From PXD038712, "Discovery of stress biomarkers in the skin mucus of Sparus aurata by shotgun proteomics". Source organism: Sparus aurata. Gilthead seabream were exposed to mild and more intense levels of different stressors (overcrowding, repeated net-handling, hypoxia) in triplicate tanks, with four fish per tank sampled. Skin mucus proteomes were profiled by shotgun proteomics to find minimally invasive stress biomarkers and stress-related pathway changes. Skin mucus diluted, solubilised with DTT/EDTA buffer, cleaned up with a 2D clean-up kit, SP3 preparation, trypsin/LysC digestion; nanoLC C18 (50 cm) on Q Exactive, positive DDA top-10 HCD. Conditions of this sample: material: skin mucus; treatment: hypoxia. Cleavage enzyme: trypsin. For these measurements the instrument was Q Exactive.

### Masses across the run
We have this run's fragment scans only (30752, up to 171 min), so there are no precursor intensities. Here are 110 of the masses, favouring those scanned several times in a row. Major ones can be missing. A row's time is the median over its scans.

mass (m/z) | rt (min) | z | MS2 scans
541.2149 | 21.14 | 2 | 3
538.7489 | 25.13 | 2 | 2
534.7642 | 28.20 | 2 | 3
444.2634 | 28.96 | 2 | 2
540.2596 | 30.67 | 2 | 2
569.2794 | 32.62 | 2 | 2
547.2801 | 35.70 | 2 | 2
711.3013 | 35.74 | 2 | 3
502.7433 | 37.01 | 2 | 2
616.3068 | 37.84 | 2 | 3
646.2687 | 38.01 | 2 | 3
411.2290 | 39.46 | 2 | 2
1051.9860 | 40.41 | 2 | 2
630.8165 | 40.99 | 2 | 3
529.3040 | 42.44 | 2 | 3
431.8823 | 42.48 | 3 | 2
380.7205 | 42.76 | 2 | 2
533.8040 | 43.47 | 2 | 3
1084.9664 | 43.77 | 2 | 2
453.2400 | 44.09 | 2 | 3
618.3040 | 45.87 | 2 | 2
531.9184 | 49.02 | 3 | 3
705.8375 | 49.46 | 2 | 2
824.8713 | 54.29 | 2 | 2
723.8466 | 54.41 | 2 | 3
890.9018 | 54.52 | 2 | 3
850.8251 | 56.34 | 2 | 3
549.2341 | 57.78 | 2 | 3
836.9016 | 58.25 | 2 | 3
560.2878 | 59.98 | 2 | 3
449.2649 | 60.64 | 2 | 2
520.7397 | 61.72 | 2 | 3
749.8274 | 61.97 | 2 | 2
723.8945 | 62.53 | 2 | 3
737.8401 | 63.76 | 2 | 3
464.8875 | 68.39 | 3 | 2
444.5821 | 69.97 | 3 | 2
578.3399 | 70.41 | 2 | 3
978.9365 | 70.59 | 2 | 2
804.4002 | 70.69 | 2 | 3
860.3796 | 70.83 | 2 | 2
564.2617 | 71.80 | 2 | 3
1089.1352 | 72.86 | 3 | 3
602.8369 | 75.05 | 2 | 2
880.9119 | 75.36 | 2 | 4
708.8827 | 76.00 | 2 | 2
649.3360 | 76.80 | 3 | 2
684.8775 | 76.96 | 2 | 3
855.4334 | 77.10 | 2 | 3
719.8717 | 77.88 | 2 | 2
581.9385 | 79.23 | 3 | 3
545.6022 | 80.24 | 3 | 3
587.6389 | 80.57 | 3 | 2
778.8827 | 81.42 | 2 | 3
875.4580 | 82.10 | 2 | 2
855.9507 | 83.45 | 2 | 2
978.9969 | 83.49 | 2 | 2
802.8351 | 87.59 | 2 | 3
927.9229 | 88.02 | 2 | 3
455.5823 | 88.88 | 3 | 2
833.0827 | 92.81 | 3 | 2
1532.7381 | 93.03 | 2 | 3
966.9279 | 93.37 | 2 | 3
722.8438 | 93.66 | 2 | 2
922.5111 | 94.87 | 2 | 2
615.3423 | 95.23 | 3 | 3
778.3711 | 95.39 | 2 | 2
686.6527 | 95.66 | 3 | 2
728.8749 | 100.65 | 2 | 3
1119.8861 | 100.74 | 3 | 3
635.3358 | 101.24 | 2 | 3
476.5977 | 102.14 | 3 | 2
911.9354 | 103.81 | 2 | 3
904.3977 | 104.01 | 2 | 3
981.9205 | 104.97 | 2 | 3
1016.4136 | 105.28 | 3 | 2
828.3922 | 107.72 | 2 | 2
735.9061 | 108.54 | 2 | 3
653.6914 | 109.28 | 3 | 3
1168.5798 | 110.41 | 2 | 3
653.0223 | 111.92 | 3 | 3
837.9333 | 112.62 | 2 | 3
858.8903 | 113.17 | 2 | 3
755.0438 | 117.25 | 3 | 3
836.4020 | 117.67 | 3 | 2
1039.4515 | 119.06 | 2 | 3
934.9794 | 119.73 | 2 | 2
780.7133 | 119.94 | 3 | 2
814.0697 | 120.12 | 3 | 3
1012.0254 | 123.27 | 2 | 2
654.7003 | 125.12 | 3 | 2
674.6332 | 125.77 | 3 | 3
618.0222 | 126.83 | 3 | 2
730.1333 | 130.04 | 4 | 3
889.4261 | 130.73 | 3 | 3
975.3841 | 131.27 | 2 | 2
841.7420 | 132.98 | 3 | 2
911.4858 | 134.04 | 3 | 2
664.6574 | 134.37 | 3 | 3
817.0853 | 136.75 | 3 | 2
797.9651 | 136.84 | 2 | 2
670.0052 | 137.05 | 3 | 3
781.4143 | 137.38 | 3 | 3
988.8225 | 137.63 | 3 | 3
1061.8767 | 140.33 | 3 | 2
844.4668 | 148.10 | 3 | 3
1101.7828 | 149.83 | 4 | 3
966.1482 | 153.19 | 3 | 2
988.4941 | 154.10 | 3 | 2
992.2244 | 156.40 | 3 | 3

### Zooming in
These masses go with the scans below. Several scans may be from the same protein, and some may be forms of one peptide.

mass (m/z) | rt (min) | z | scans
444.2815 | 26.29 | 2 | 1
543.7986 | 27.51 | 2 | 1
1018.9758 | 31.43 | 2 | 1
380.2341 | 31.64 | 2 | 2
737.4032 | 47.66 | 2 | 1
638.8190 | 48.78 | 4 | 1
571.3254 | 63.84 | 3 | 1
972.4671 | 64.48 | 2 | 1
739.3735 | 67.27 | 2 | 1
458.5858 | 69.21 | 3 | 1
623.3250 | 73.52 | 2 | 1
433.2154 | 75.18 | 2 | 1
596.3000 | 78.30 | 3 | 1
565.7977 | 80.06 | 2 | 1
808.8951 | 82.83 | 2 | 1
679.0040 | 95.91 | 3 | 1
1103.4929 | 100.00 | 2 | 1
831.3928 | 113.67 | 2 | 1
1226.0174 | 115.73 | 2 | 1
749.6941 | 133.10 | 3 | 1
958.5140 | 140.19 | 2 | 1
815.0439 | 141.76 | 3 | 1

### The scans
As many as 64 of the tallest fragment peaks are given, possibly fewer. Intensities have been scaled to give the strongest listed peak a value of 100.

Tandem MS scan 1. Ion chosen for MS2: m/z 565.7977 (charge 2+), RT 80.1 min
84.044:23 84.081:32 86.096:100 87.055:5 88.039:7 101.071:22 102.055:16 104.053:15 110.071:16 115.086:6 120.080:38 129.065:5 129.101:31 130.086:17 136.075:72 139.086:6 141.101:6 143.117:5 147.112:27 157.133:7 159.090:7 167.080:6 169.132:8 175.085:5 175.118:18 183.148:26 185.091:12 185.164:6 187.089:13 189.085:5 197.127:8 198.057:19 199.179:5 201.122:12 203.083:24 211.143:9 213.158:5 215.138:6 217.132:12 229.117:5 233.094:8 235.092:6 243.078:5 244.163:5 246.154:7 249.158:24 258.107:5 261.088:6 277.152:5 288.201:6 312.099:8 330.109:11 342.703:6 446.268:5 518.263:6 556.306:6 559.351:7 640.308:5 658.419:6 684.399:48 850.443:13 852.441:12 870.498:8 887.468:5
What each peak is: 175.118 y1+ +R | 246.154 y2+ +A | 684.399 y6+ | 342.703 y6++ | 870.498 y8+ +SV | 261.088 b2+ +EM | 243.078 b2-H2O+ | 330.109 b3-H2O+ | 102.055 a1+ | 233.094 a2+ | 84.044 immonium E-H2O | 86.096 immonium L/I | 104.053 immonium M
Shortlist:
1. EMSVPVLEAR (fairly confident, 90%)

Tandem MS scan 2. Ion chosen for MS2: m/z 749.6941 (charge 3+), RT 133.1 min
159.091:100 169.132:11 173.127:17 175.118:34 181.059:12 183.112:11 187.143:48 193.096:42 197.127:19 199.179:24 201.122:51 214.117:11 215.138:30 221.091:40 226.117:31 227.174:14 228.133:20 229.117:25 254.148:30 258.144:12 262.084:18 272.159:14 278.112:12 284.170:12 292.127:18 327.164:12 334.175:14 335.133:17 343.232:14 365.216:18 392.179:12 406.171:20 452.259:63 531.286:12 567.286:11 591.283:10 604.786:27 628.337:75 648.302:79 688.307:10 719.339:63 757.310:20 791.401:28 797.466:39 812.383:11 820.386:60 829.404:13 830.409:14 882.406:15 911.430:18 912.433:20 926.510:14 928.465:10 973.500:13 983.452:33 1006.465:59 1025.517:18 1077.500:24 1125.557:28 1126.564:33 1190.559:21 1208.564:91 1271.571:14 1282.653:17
What each peak is: no ion series assigned
Shortlist: unknown
Several fragments fit a peptide of similar m/z: VNSNLETAVQLAWTAGSNNTR, charge 3, m/z 749.38; its peaks: 175.118 y1+ | 214.117 b2+ | 591.283 y5+ | 648.302 y6+ | 719.339 y7+ | 820.386 y8+ | 829.404 b8+ | 1006.465 y9+ | 1077.500 y10+

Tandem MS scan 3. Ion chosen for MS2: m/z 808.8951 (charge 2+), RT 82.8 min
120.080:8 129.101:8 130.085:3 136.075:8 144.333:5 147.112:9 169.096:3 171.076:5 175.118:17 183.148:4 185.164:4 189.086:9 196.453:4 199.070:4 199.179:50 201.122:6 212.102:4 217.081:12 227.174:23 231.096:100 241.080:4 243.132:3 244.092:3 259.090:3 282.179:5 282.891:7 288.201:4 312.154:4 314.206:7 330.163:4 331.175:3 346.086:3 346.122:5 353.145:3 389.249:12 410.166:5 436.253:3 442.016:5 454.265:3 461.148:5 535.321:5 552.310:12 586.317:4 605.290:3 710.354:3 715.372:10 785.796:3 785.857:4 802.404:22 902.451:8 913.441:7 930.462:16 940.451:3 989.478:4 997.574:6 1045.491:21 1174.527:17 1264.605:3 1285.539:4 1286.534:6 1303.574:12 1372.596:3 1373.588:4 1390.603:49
What each peak is: 175.118 y1+ +R | 288.201 y2+ +I | 389.249 y3+ +T | 552.310 y4+ +Y | 715.372 y5+ +Y | 802.404 y6+ +S | 930.462 y7+ +Q | 1045.491 y8+ +D | 1174.527 y9+ +E | 1303.574 y10+ +E | 1390.603 y11+ +S | 227.174 b2+ +LL | 314.206 b3+ +S | 913.441 y7-NH3+ | 1286.534 y10-NH3+ | 1372.596 y11-H2O+ | 1373.588 y11-NH3+ | 199.179 a2+ | 189.086 internal SE-CO | 199.070 internal SE-H2O | 201.122 internal LS | 217.081 internal SE | 231.096 internal EE-CO | 241.080 internal EE-H2O | 244.092 internal DQ | 259.090 internal EE | 312.154 internal LSE-H2O | 330.163 internal LSE | 346.122 internal SEE | 461.148 internal SEED | 136.075 immonium Y
Shortlist:
1. LLSEEDQSYYTIR (confident, 99%)

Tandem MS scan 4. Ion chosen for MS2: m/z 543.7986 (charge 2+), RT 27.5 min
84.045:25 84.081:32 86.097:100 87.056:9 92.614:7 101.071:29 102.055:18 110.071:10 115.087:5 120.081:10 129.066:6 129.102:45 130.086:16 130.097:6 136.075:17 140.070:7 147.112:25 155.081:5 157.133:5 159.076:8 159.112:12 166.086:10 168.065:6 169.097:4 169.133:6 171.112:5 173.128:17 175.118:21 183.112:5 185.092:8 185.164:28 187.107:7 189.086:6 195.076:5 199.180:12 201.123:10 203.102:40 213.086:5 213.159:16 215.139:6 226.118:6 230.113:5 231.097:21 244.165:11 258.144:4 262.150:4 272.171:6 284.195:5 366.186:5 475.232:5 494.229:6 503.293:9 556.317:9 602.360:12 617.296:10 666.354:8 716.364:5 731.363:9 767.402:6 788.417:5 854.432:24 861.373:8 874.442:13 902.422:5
What each peak is: 175.118 y1+ +R | 262.150 y2+ +S | 617.296 y6+ | 716.364 y7+ +V | 874.442 y9+ +SA | 213.159 b2+ +VL | 185.164 a2+ | 258.144 internal SAV | 86.097 immonium L/I | 87.056 immonium N
Shortlist:
1. VLSAVSGNPSR (confident, 98%)

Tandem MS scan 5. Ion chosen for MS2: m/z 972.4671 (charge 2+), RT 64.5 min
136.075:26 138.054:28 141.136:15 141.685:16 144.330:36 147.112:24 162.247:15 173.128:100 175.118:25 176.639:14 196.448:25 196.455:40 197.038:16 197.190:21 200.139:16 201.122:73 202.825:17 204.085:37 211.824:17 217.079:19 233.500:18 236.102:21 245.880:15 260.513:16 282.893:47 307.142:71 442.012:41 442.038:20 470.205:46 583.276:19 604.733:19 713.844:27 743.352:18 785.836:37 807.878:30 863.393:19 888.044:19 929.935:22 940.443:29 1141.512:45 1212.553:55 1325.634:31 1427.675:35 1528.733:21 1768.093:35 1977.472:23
What each peak is: 147.112 y1+ +K | 307.142 y2+ +C(cam) | 470.205 y3+ +Y | 1141.512 y9+ | 1212.553 y10+ +A | 1325.634 y11+ +L | 713.844 y12++ +T | 807.878 y14++ +ST | 201.122 b2+ +SL | 863.393 y15-H2O++ | 173.128 a2+ | 217.079 internal ES | 136.075 immonium Y
Shortlist:
1. SLESTTLADKEGEIYC(cam)K (confident, 99%)

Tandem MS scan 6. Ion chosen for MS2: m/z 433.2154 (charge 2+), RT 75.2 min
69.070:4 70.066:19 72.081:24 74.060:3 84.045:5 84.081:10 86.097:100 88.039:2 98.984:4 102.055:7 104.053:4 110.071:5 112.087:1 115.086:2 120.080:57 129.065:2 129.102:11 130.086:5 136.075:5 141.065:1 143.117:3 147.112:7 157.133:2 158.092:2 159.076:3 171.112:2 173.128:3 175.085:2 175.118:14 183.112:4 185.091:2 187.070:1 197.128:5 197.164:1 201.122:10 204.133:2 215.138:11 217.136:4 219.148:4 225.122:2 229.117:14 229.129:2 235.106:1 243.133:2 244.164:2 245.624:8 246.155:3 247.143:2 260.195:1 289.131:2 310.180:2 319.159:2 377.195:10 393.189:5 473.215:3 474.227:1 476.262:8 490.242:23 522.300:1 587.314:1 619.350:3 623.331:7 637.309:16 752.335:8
What each peak is: 175.118 y1+ +R | 393.189 y3+ +SM | 490.242 y4+ +P | 245.624 y4++ | 637.309 y5+ +F | 319.159 y5++ | 752.335 y6+ +D | 229.117 b2+ +ID | 158.092 y1-NH3+ | 289.131 y2-NH3+ | 473.215 y4-NH3+ | 201.122 a2+ | 185.091 internal PS | 70.066 immonium P | 86.097 immonium L/I | 88.039 immonium D | 104.053 immonium M | 112.087 immonium R-NH3 | 120.080 immonium F
Shortlist:
1. IDFPSMR (confident, 99%)

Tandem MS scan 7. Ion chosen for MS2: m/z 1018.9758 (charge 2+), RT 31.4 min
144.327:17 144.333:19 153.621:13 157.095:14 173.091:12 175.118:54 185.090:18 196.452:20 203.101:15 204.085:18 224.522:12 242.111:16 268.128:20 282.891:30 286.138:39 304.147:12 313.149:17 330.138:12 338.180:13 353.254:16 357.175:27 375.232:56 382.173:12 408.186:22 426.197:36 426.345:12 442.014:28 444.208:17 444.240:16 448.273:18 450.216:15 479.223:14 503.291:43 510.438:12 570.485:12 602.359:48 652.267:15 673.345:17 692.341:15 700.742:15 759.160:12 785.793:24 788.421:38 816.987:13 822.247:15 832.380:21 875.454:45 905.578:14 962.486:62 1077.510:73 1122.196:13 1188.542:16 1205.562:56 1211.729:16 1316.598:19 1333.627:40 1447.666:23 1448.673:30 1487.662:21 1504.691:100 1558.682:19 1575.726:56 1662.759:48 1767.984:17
What each peak is: 175.118 y1+ +R | 375.232 y3+ +SL | 503.291 y4+ +Q | 602.359 y5+ +V | 788.421 y7+ +GE | 875.454 y8+ +S | 962.486 y9+ +S | 1077.510 y10+ +D | 1205.562 y11+ +Q | 1333.627 y12+ +Q | 1447.666 y13+ +N | 1504.691 y14+ +G | 1575.726 y15+ +A | 1662.759 y16+ +S | 203.101 b2+ +TT | 304.147 b3+ +T | 832.380 b9+ | 1188.542 y11-NH3+ | 1316.598 y12-NH3+ | 1487.662 y14-NH3+ | 185.090 b2-H2O+ | 286.138 b3-H2O+ | 357.175 b4-H2O+ | 444.208 b5-H2O+ | 173.091 internal TA | 330.138 internal SAGN | 1448.673 y13+ isotope
Shortlist:
1. TTTASAGNQQDSSGEVQSLR (confident, 99%)

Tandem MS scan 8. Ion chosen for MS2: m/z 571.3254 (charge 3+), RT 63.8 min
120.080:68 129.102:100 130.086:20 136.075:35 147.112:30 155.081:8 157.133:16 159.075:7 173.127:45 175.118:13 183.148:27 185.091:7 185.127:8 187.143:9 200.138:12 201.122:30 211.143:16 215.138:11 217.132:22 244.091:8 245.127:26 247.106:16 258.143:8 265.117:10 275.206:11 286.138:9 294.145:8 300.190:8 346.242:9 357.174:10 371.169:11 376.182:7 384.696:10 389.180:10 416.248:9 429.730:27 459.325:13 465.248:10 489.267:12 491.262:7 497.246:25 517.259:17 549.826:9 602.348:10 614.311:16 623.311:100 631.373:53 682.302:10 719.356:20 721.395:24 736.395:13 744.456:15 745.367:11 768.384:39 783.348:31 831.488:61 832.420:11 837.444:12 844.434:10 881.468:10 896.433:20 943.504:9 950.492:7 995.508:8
What each peak is: 147.112 y1+ +K | 275.206 y2+ +K | 346.242 y3+ +A | 459.325 y4+ +I | 631.373 y6+ +GD | 744.456 y7+ +I | 831.488 y8+ +S | 416.248 y8++ | 549.826 y11++ +PGI | 614.311 b5+ | 768.384 b7+ +PG | 384.696 b7++ | 881.468 b8+ +I | 129.102 y1-H2O+ | 130.086 y1-NH3+ | 376.182 b7-NH3++ | 950.492 b9-H2O+ | 258.143 internal GIS | 286.138 internal IGD | 357.174 internal GDIA
Shortlist:
1. IKEENPGISIGDIAKK (confident, 99%)

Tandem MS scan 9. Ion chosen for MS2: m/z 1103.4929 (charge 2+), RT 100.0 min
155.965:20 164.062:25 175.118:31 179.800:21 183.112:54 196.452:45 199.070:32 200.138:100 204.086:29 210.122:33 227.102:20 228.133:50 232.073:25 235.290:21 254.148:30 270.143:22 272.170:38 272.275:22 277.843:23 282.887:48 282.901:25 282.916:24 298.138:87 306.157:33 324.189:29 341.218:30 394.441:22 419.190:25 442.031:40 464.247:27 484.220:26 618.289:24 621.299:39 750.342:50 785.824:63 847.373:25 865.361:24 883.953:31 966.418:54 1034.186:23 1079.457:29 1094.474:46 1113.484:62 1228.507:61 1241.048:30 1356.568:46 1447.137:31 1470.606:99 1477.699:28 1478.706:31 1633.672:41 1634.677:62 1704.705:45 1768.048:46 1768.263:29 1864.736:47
What each peak is: 175.118 y1+ +R | 306.157 y2+ +M | 621.299 y5+ +SEV | 750.342 y6+ +E | 865.361 y7+ +D | 966.418 y8+ +T | 1113.484 y9+ +F | 1228.507 y10+ +D | 1356.568 y11+ +Q | 1470.606 y12+ +N | 1633.672 y13+ +Y | 1704.705 y14+ +A | 1864.736 y15+ +C(cam) | 228.133 b2+ +QV | 341.218 b3+ +I | 210.122 b2-H2O+ | 324.189 b3-NH3+ | 484.220 b4-NH3+ | 200.138 a2+ | 1094.474 precursor-NH3++ | 232.073 internal C(cam)A | 1634.677 y13+ isotope
Shortlist:
1. QVIC(cam)AYNQDFTDESEVMR isolated at M+1 (fairly confident, 90%)

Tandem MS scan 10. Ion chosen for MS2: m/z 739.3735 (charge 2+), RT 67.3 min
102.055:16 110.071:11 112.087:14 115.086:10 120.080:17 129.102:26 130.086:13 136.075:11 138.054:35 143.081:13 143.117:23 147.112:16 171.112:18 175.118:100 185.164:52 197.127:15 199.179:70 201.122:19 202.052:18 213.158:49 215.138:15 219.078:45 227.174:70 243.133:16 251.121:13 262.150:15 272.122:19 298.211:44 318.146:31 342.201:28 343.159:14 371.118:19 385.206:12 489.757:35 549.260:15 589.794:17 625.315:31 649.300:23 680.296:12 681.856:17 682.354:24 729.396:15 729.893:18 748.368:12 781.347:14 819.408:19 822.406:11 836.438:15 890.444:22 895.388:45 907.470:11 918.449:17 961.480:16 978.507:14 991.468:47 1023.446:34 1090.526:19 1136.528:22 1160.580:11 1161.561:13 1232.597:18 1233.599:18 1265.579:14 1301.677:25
What each peak is: 175.118 y1+ +R | 262.150 y2+ +S | 549.260 y5+ +TGE | 680.296 y6+ +M | 781.347 y7+ +T | 895.388 y8+ +N | 1023.446 y9+ +Q | 1136.528 y10+ +L | 1265.579 y11+ +E | 213.158 b2+ +VL | 342.201 b3+ +E | 185.164 a2+ | 102.055 immonium E | 112.087 immonium R-NH3
Shortlist:
1. VLELQNTMTGESR (fairly confident, 90%)

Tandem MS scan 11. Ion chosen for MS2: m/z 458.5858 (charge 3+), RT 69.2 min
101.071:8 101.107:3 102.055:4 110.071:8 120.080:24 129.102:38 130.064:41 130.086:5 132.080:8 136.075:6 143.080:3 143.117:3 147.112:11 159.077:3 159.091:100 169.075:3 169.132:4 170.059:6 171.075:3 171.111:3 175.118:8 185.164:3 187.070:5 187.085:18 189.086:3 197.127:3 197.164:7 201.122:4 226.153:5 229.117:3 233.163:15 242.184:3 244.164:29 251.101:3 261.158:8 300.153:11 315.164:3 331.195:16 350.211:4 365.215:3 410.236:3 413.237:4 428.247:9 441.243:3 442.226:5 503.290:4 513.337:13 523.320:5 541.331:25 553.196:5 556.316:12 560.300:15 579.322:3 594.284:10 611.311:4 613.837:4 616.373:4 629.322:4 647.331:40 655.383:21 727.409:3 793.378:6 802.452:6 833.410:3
What each peak is: 147.112 y1+ +K | 244.164 y2+ +P | 331.195 y3+ +S | 560.300 y5+ +TQ | 647.331 y6+ +S | 833.410 y7+ +W | 242.184 b2+ +KL | 428.247 b4+ +GE | 541.331 b5+ +L | 727.409 b6+ +W | 129.102 y1-H2O+ | 130.086 y1-NH3+ | 226.153 y2-H2O+ | 441.243 y4-H2O+ | 442.226 y4-NH3+ | 629.322 y6-H2O+ | 315.164 y6-H2O++ | 410.236 b4-H2O+ | 523.320 b5-H2O+ | 101.107 a1+ | 513.337 a5+ | 143.117 internal LG-CO | 159.077 internal GE-CO | 171.075 internal ST-H2O | 171.111 internal LG | 187.070 internal GE | 189.086 internal ST | 300.153 internal LGE | 413.237 internal LGEL | 101.071 immonium Q | 102.055 immonium E | 159.091 immonium W
Shortlist:
1. KLGELWSTQSPK (confident, 99%)

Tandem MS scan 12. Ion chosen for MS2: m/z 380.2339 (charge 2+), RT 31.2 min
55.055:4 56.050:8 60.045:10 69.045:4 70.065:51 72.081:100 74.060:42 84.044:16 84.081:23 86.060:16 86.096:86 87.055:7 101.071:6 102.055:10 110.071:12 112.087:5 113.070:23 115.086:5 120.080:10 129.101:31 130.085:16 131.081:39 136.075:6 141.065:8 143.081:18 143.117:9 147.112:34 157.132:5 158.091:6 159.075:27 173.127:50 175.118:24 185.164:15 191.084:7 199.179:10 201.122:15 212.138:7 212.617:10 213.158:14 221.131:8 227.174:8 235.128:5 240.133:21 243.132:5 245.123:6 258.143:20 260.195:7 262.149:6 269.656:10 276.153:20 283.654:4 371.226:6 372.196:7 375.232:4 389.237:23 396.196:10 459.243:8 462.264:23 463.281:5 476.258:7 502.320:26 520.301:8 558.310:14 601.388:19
What each peak is: 147.112 y1+ +K | 276.153 y2+ +E | 389.237 y3+ +L | 502.320 y4+ +L | 601.388 y5+ +V | 159.075 b2+ +GT | 258.143 b3+ +V | 371.226 b4+ +L | 129.101 y1-H2O+ | 130.085 y1-NH3+ | 141.065 b2-H2O+ | 240.133 b3-H2O+ | 131.081 a2+ | 173.127 internal TV-CO | 185.164 internal VL-CO | 199.179 internal LL-CO | 201.122 internal TV | 213.158 internal VL | 227.174 internal LL | 243.132 internal LE | 72.081 immonium V | 74.060 immonium T | 84.044 immonium E-H2O | 84.081 immonium K-NH3 | 86.096 immonium L/I | 102.055 immonium E
Shortlist:
1. GTVLLEK (fairly confident, 95%)

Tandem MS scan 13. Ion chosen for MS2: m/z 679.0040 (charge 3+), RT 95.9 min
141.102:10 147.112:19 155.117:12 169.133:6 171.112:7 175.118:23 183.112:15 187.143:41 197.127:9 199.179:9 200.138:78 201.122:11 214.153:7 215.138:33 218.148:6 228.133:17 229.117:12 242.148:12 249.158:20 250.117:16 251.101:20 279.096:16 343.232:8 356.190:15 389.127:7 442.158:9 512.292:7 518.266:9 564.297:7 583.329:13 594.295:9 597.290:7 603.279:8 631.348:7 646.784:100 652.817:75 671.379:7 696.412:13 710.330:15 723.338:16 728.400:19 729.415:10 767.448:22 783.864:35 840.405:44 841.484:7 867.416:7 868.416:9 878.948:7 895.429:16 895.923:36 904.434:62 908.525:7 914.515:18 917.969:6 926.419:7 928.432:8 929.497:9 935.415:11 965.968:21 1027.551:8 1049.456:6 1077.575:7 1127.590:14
What each peak is: 175.118 y1+ +R | 594.295 y5+ | 723.338 y6+ +E | 935.415 y8+ +PD | 1049.456 y9+ +N | 603.279 y10++ +R | 652.817 y11++ +V | 710.330 y12++ +D | 783.864 y13++ +F | 840.405 y14++ +L | 904.434 y15++ +Q | 228.133 b2+ +NI | 356.190 b3+ +Q | 895.429 y15-H2O++ | 895.923 y15-NH3++ | 200.138 a2+ | 214.153 internal IQ-CO | 242.148 internal IQ | 518.266 internal FDVR
Shortlist:
1. NIQLFDVRNPDEYQAGR (confident, 99%)

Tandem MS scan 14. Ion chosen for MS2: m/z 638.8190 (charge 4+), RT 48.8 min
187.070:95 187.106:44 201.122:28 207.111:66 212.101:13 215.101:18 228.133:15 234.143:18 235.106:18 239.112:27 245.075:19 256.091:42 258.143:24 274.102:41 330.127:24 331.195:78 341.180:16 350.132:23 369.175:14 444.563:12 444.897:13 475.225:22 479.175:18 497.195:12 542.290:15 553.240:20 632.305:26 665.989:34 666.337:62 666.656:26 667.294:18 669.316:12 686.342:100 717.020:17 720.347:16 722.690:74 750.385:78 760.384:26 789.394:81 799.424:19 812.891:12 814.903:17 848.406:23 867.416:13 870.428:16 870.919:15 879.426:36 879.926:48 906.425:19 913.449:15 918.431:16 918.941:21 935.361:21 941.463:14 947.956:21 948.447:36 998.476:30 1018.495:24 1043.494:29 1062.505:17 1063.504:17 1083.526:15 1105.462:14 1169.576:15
What each peak is: 234.143 y2+ +SK | 331.195 y3+ +P | 542.290 y5+ +PN | 941.463 y9+ | 666.337 y12++ +PHR | 444.563 y12+++ | 750.385 y14++ +PA | 814.903 y15++ +E | 879.426 y16++ +E | 947.956 y17++ +H | 632.305 y17+++ | 998.476 y18++ +T | 665.989 y18+++ | 1083.526 y20++ +GI | 722.690 y20+++ | 760.384 y21+++ +L | 789.394 y22+++ +S | 187.070 b2+ +GE | 274.102 b3+ +S | 870.428 y16-H2O++ | 870.919 y16-NH3++ | 256.091 b3-H2O+ | 369.175 b4-H2O+ | 906.425 b9-H2O+ | 201.122 internal SL | 212.101 internal NP | 239.112 internal TH | 258.143 internal SLG | 497.195 internal THEE | 444.897 y12+++ isotope | 879.926 y16++ isotope
Shortlist:
1. GESLGITHEEPAPHRPTSNPNPSK (confident, 99%)
Further peaks fit a co-eluting peptide: SFDELPENAQK, charge 2, m/z 639.30; its peaks: 235.106 b2+ | 350.132 b3+ | 479.175 b4+ | 686.342 y6+ | 799.424 y7+ | 1043.494 y9+

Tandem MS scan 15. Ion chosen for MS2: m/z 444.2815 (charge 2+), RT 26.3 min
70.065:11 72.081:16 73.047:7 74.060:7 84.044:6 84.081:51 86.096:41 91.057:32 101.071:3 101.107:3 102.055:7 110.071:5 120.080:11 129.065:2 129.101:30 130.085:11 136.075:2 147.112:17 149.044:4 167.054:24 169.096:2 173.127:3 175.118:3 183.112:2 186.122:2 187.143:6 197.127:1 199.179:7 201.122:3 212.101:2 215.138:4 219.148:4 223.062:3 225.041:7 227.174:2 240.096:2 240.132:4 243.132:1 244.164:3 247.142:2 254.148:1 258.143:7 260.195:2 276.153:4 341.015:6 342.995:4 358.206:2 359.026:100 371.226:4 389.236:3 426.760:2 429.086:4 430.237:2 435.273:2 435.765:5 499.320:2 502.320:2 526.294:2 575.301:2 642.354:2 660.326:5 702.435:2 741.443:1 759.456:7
Compared with scan 12, this peptide measures about 128.10 Da heavier. The peaks in common include that scan's y1+, y2+, y3+ and y4+. Shifted by that mass: that scan's b4+ to 499.320 (b5+ here).
What each peak is: 147.112 y1+ +K | 276.153 y2+ +E | 389.236 y3+ +L | 502.320 y4+ +L | 702.435 y6+ +TV | 759.456 y7+ +G | 186.122 b2+ +KG | 499.320 b5+ +TVL | 741.443 b7+ +LE | 371.226 b7++ | 129.101 y1-H2O+ | 130.085 y1-NH3+ | 258.143 y2-H2O+ | 169.096 b2-NH3+ | 101.107 a1+ | 435.273 precursor-H2O++ | 435.765 precursor-NH3++ | 72.081 immonium V | 74.060 immonium T | 84.044 immonium E-H2O | 84.081 immonium K-NH3 | 86.096 immonium L/I | 102.055 immonium E
Shortlist:
1. KGTVLLEK (confident, 99%)

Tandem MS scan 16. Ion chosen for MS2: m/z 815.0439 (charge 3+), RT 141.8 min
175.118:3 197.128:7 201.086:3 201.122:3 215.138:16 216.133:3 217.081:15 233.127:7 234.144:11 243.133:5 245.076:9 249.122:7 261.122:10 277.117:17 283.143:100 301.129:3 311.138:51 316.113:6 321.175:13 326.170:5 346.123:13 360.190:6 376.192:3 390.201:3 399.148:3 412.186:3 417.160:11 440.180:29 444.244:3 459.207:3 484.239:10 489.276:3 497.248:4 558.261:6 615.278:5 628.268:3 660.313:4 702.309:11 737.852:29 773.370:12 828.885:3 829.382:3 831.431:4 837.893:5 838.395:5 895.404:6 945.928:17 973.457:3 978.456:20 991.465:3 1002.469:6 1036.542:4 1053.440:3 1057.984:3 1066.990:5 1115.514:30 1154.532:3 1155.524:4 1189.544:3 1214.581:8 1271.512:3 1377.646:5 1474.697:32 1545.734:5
What each peak is: 234.144 y2+ +SK | 321.175 y3+ +S | 484.239 y4+ +Y | 615.278 y5+ +M | 702.309 y6+ +S | 978.456 y8+ +YL | 1115.514 y9+ +H | 558.261 y9++ | 1214.581 y10+ +V | 1377.646 y11+ +Y | 1474.697 y12+ +P | 737.852 y12++ | 1545.734 y13+ +A | 773.370 y13++ | 837.893 y14++ +E | 895.404 y15++ +D | 945.928 y16++ +T | 1002.469 y17++ +I | 1066.990 y18++ +E | 311.138 b2+ +YF | 440.180 b3+ +E | 216.133 y2-H2O+ | 828.885 y14-H2O++ | 829.382 y14-NH3++ | 1057.984 y18-H2O++ | 283.143 a2+ | 412.186 a3+ | 197.128 internal IT-H2O | 201.086 internal EA | 201.122 internal LS | 215.138 internal IT | 217.081 internal TD | 233.127 internal PY-CO | 243.133 internal EI | 245.076 internal DE | 249.122 internal FE-CO | 261.122 internal PY | 277.117 internal FE | 301.129 internal HY | 316.113 internal DEA | 346.123 internal TDE | 360.190 internal PYV | 390.201 internal FEI | 417.160 internal TDEA | 459.207 internal EITD | 497.248 internal PYVH | 660.313 internal PYVHY | 838.395 y14++ isotope
Shortlist:
1. YFEITDEAPYVHYLSMYSSK (confident, 99%)

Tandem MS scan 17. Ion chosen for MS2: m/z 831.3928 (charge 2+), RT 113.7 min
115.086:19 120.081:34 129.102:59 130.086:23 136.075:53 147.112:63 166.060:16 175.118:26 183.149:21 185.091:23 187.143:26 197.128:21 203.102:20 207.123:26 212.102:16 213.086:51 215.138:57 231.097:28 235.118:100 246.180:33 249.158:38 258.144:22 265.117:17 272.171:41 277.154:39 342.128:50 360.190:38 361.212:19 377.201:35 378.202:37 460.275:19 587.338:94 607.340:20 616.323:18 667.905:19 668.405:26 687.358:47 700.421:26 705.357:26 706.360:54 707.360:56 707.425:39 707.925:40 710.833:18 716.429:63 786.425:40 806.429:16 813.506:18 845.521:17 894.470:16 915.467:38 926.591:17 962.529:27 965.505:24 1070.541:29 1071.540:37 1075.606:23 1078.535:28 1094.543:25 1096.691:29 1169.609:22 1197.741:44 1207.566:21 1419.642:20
What each peak is: 175.118 y1+ +R | 272.171 y2+ +P | 616.323 y5+ +NMV | 687.358 y6+ +A | 786.425 y7+ +V | 915.467 y8+ +E | 1078.535 y9+ +Y | 1207.566 y10+ +E | 1419.642 y12+ +PD | 215.138 a2+ | 136.075 immonium Y
Shortlist:
1. ELPDEYEVANMVPR (confident, 99%)

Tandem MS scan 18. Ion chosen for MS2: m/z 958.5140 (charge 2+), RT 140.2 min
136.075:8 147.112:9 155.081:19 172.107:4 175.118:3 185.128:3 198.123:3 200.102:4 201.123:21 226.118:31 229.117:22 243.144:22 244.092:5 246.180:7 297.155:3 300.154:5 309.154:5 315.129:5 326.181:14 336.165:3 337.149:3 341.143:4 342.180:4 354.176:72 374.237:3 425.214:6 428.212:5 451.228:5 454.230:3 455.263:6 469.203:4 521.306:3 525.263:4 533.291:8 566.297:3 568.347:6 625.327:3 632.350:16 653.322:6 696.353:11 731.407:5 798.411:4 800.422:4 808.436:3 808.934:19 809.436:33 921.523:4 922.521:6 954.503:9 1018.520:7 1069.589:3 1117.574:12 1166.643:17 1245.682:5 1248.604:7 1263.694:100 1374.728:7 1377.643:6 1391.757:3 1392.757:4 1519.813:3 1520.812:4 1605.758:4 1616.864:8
What each peak is: 147.112 y1+ +K | 246.180 y2+ +V | 533.291 y5+ +GTE | 696.353 y6+ +Y | 809.436 y7+ +L | 922.521 y8+ +L | 1069.589 y9+ +F | 1166.643 y10+ +P | 1263.694 y11+ +P | 632.350 y11++ | 1391.757 y12+ +Q | 1519.813 y14+ +GA | 1616.864 y15+ +P | 808.934 y15++ | 229.117 b2+ +DL | 300.154 b3+ +A | 454.230 b5+ +PG | 525.263 b6+ +A | 653.322 b7+ +Q | 1245.682 y11-H2O+ | 1374.728 y12-NH3+ | 800.422 y15-NH3++ | 201.123 a2+ | 625.327 a7+ | 155.081 internal PG | 172.107 internal AQ-CO | 198.123 internal QP-CO | 200.102 internal AQ | 226.118 internal QP | 297.155 internal AQP | 342.180 internal PPF | 354.176 internal PGAQ | 451.228 internal PGAQP | 455.263 internal PPFL | 568.347 internal PPFLL | 731.407 internal PPFLLY | 136.075 immonium Y | 1392.757 y12+ isotope | 1520.812 y14+ isotope
Shortlist:
1. DLAPGAQPPFLLYGTEVK (confident, 99%)
Further peaks fit a co-eluting peptide: IAQDLEMYGVNYFNIK, charge 2, m/z 959.47; its peaks: 185.128 b2+ | 374.237 y3+ | 428.212 b4+ | 521.306 y4+ | 798.411 y6+ | 954.503 y8+ | 1248.604 y10+ | 1377.643 y11+ | 1605.758 y13+

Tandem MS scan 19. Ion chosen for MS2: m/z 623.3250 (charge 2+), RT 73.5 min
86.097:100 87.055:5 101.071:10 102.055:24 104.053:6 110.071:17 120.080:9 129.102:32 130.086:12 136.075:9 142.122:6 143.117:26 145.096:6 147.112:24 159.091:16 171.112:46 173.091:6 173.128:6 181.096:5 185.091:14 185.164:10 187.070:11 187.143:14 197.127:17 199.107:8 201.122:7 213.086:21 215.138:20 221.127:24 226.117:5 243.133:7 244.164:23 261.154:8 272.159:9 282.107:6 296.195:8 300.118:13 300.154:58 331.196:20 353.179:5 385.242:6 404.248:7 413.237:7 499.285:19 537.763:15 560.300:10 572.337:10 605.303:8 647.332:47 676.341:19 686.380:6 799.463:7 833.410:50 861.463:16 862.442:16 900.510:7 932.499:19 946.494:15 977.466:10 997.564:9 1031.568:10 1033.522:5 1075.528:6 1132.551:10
Against scan 11, the neutral mass is about 128.10 Da lighter. Recurring here: scan 11's y1+, y2+, y3+, y5+, y6+ and y7+. Moved by the same mass: that scan's b4+ to 300.154 (b3+ here), b5+ to 413.237 (b4+ here).
What each peak is: 147.112 y1+ +K | 244.164 y2+ +P | 331.196 y3+ +S | 560.300 y5+ +TQ | 647.332 y6+ +S | 833.410 y7+ +W | 946.494 y8+ +L | 1075.528 y9+ +E | 1132.551 y10+ +G | 171.112 b2+ +LG | 300.154 b3+ +E | 413.237 b4+ +L | 129.102 y1-H2O+ | 130.086 y1-NH3+ | 143.117 a2+ | 272.159 a3+ | 385.242 a4+ | 185.091 internal SP | 187.070 internal GE | 215.138 internal EL-CO | 243.133 internal EL | 86.097 immonium L/I | 101.071 immonium Q | 102.055 immonium E | 159.091 immonium W
Shortlist:
1. LGELWSTQSPK (confident, 99%)

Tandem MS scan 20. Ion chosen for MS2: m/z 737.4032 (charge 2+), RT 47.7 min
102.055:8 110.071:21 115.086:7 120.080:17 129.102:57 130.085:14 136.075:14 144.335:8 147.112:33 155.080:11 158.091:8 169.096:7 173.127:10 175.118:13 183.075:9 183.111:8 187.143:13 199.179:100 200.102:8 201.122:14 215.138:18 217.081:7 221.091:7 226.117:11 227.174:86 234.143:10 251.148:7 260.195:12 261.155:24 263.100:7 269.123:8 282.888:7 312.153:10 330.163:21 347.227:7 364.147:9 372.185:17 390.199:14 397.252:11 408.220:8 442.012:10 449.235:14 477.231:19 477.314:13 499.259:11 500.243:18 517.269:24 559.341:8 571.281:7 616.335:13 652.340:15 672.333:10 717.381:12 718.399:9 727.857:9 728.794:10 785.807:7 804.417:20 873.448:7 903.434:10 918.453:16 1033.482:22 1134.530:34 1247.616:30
What each peak is: 147.112 y1+ +K | 261.155 y2+ +N | 517.269 y4+ +QQ | 616.335 y5+ +V | 717.381 y6+ +T | 804.417 y7+ +S | 918.453 y8+ +N | 1033.482 y9+ +D | 1134.530 y10+ +T | 1247.616 y11+ +L | 227.174 b2+ +LI | 129.102 y1-H2O+ | 130.085 y1-NH3+ | 372.185 y3-NH3+ | 499.259 y4-H2O+ | 500.243 y4-NH3+ | 672.333 y12-NH3++ | 199.179 a2+ | 173.127 internal TV-CO | 183.111 internal TV-H2O | 187.143 internal LT-CO | 201.122 internal TV | 215.138 internal LT | 217.081 internal TD | 312.153 internal LTD-H2O | 330.163 internal LTD
Shortlist:
1. LILTDNSTVQQNK (fairly confident, 90%)

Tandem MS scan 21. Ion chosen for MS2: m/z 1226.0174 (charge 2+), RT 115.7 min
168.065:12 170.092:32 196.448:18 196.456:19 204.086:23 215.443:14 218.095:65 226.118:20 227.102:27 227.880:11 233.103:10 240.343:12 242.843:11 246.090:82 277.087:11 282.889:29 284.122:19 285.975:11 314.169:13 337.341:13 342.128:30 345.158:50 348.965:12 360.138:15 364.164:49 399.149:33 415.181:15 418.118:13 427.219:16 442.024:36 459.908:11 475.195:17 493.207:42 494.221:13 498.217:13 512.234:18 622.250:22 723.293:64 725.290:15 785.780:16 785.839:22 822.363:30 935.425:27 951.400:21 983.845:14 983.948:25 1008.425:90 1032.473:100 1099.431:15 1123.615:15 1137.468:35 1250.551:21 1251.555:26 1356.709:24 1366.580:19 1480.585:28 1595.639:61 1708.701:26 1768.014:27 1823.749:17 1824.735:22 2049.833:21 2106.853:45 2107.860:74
What each peak is: 364.164 y3+ +C(cam)GK | 493.207 y4+ +E | 622.250 y5+ +E | 723.293 y6+ +T | 822.363 y7+ +V | 951.400 y8+ +E | 1008.425 y9+ +G | 1137.468 y10+ +E | 1250.551 y11+ +L | 1595.639 y14+ +DDD | 1708.701 y15+ +I | 1823.749 y16+ +D | 2049.833 y18+ +PE | 2106.853 y19+ +G | 246.090 b2+ +NM | 345.158 b3+ +V | 475.195 y4-H2O+ | 725.290 b7-H2O+ | 218.095 a2+ | 227.102 internal PE | 284.122 internal GPE | 342.128 internal PED | 360.138 internal TEE | 399.149 internal GPED | 415.181 internal DLEG | 1251.555 y11+ isotope | 2107.860 y19+ isotope
Shortlist:
1. NMVGPEDIDDDLEGEVTEEC(cam)GK (confident, 99%)

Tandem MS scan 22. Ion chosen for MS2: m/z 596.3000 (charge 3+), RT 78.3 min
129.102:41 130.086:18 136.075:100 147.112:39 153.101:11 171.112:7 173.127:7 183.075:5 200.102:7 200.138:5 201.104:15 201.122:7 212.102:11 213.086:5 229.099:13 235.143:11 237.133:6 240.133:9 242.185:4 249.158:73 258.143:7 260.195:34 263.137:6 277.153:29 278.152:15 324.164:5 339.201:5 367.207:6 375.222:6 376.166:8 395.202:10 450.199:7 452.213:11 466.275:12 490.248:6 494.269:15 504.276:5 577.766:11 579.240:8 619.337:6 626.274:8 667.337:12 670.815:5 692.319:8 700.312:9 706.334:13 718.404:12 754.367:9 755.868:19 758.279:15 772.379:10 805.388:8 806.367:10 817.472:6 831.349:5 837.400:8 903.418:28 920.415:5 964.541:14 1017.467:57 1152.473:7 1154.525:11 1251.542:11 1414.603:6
What each peak is: 147.112 y1+ +K | 260.195 y2+ +I | 375.222 y3+ +D | 490.248 y4+ +D | 805.388 y7+ +LSD | 920.415 y8+ +D | 1017.467 y9+ +P | 1154.525 y10+ +H | 577.766 y10++ | 670.815 y12++ +SV | 706.334 y13++ +A | 755.868 y14++ +V | 837.400 y15++ +Y | 277.153 b2+ +IY | 129.102 y1-H2O+ | 130.086 y1-NH3+ | 242.185 y2-H2O+ | 249.158 a2+ | 171.112 internal VA | 173.127 internal LS-CO | 201.122 internal LS | 213.086 internal PD | 235.143 internal YV-CO | 237.133 internal VH | 240.133 internal VAS-H2O | 258.143 internal VAS | 263.137 internal YV | 324.164 internal SVH | 395.202 internal ASVH | 136.075 immonium Y
Shortlist:
1. IYVASVHPDLSDDDIK (confident, 99%)

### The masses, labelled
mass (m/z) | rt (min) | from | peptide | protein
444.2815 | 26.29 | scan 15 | KGTVLLEK | coro1a
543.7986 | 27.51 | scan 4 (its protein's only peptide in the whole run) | VLSAVSGNPSR | TRMT1 (rests on one peptide)
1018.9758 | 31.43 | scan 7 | TTTASAGNQQDSSGEVQSLR | coro1a
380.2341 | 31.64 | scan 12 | GTVLLEK | coro1a
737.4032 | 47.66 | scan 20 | LILTDNSTVQQNK | PTPN2
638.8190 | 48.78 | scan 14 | GESLGITHEEPAPHRPTSNPNPSK | CSRP1
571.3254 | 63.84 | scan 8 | IKEENPGISIGDIAKK | HMGB2
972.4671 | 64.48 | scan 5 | SLESTTLADKEGEIYC(cam)K | CSRP1
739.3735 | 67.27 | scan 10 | VLELQNTMTGESR | PTPN2
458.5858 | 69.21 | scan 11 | KLGELWSTQSPK | HMGB2
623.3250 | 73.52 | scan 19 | LGELWSTQSPK | HMGB2
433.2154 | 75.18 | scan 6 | IDFPSMR | GLO1
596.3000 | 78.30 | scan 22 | IYVASVHPDLSDDDIK | PUF60
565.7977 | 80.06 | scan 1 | EMSVPVLEAR | ALDH18A1
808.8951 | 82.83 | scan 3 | LLSEEDQSYYTIR | PTPN2
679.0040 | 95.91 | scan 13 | NIQLFDVRNPDEYQAGR | si:ch211-161h7.8
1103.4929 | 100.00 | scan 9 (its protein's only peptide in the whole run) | QVIC(cam)AYNQDFTDESEVMR isolated at M+1 | C11orf68 (rests on one peptide)
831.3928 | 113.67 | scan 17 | ELPDEYEVANMVPR | tjp3
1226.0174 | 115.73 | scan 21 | NMVGPEDIDDDLEGEVTEEC(cam)GK | PUF60
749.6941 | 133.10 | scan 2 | not assigned | -
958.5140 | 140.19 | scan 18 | DLAPGAQPPFLLYGTEVK | CLIC1
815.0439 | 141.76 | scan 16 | YFEITDEAPYVHYLSMYSSK | coro1a

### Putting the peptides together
- Scans 3, 10 and 20: 3 peptides of Tyrosine-protein phosphatase non-receptor type (PTPN2, A0A671V6E3). These scans cover residues 142-167 and 278-290 of its 417 residues.
- Scans 5 and 14: 2 peptides of Cysteine and glycine-rich protein 1 (CSRP1, A0A671WEY6). These scans cover residues 84-107 and 152-168 of its 193 residues.
- Scans 7, 12, 15 and 16: 4 peptides of Coronin (coro1a, A0A671Y936). These scans cover residues 206-213, 294-313 and 414-433 of its 457 residues.
- Scans 8, 11 and 19: 3 peptides of High mobility group protein B2 (HMGB2, A0A671UQI4). These scans cover residues 113-139 of its 216 residues.
- Scans 21 and 22: 2 peptides of Poly-U binding splicing factor b (PUF60, A0A671XYB3). These scans cover residues 222-237 and 459-480 of its 550 residues.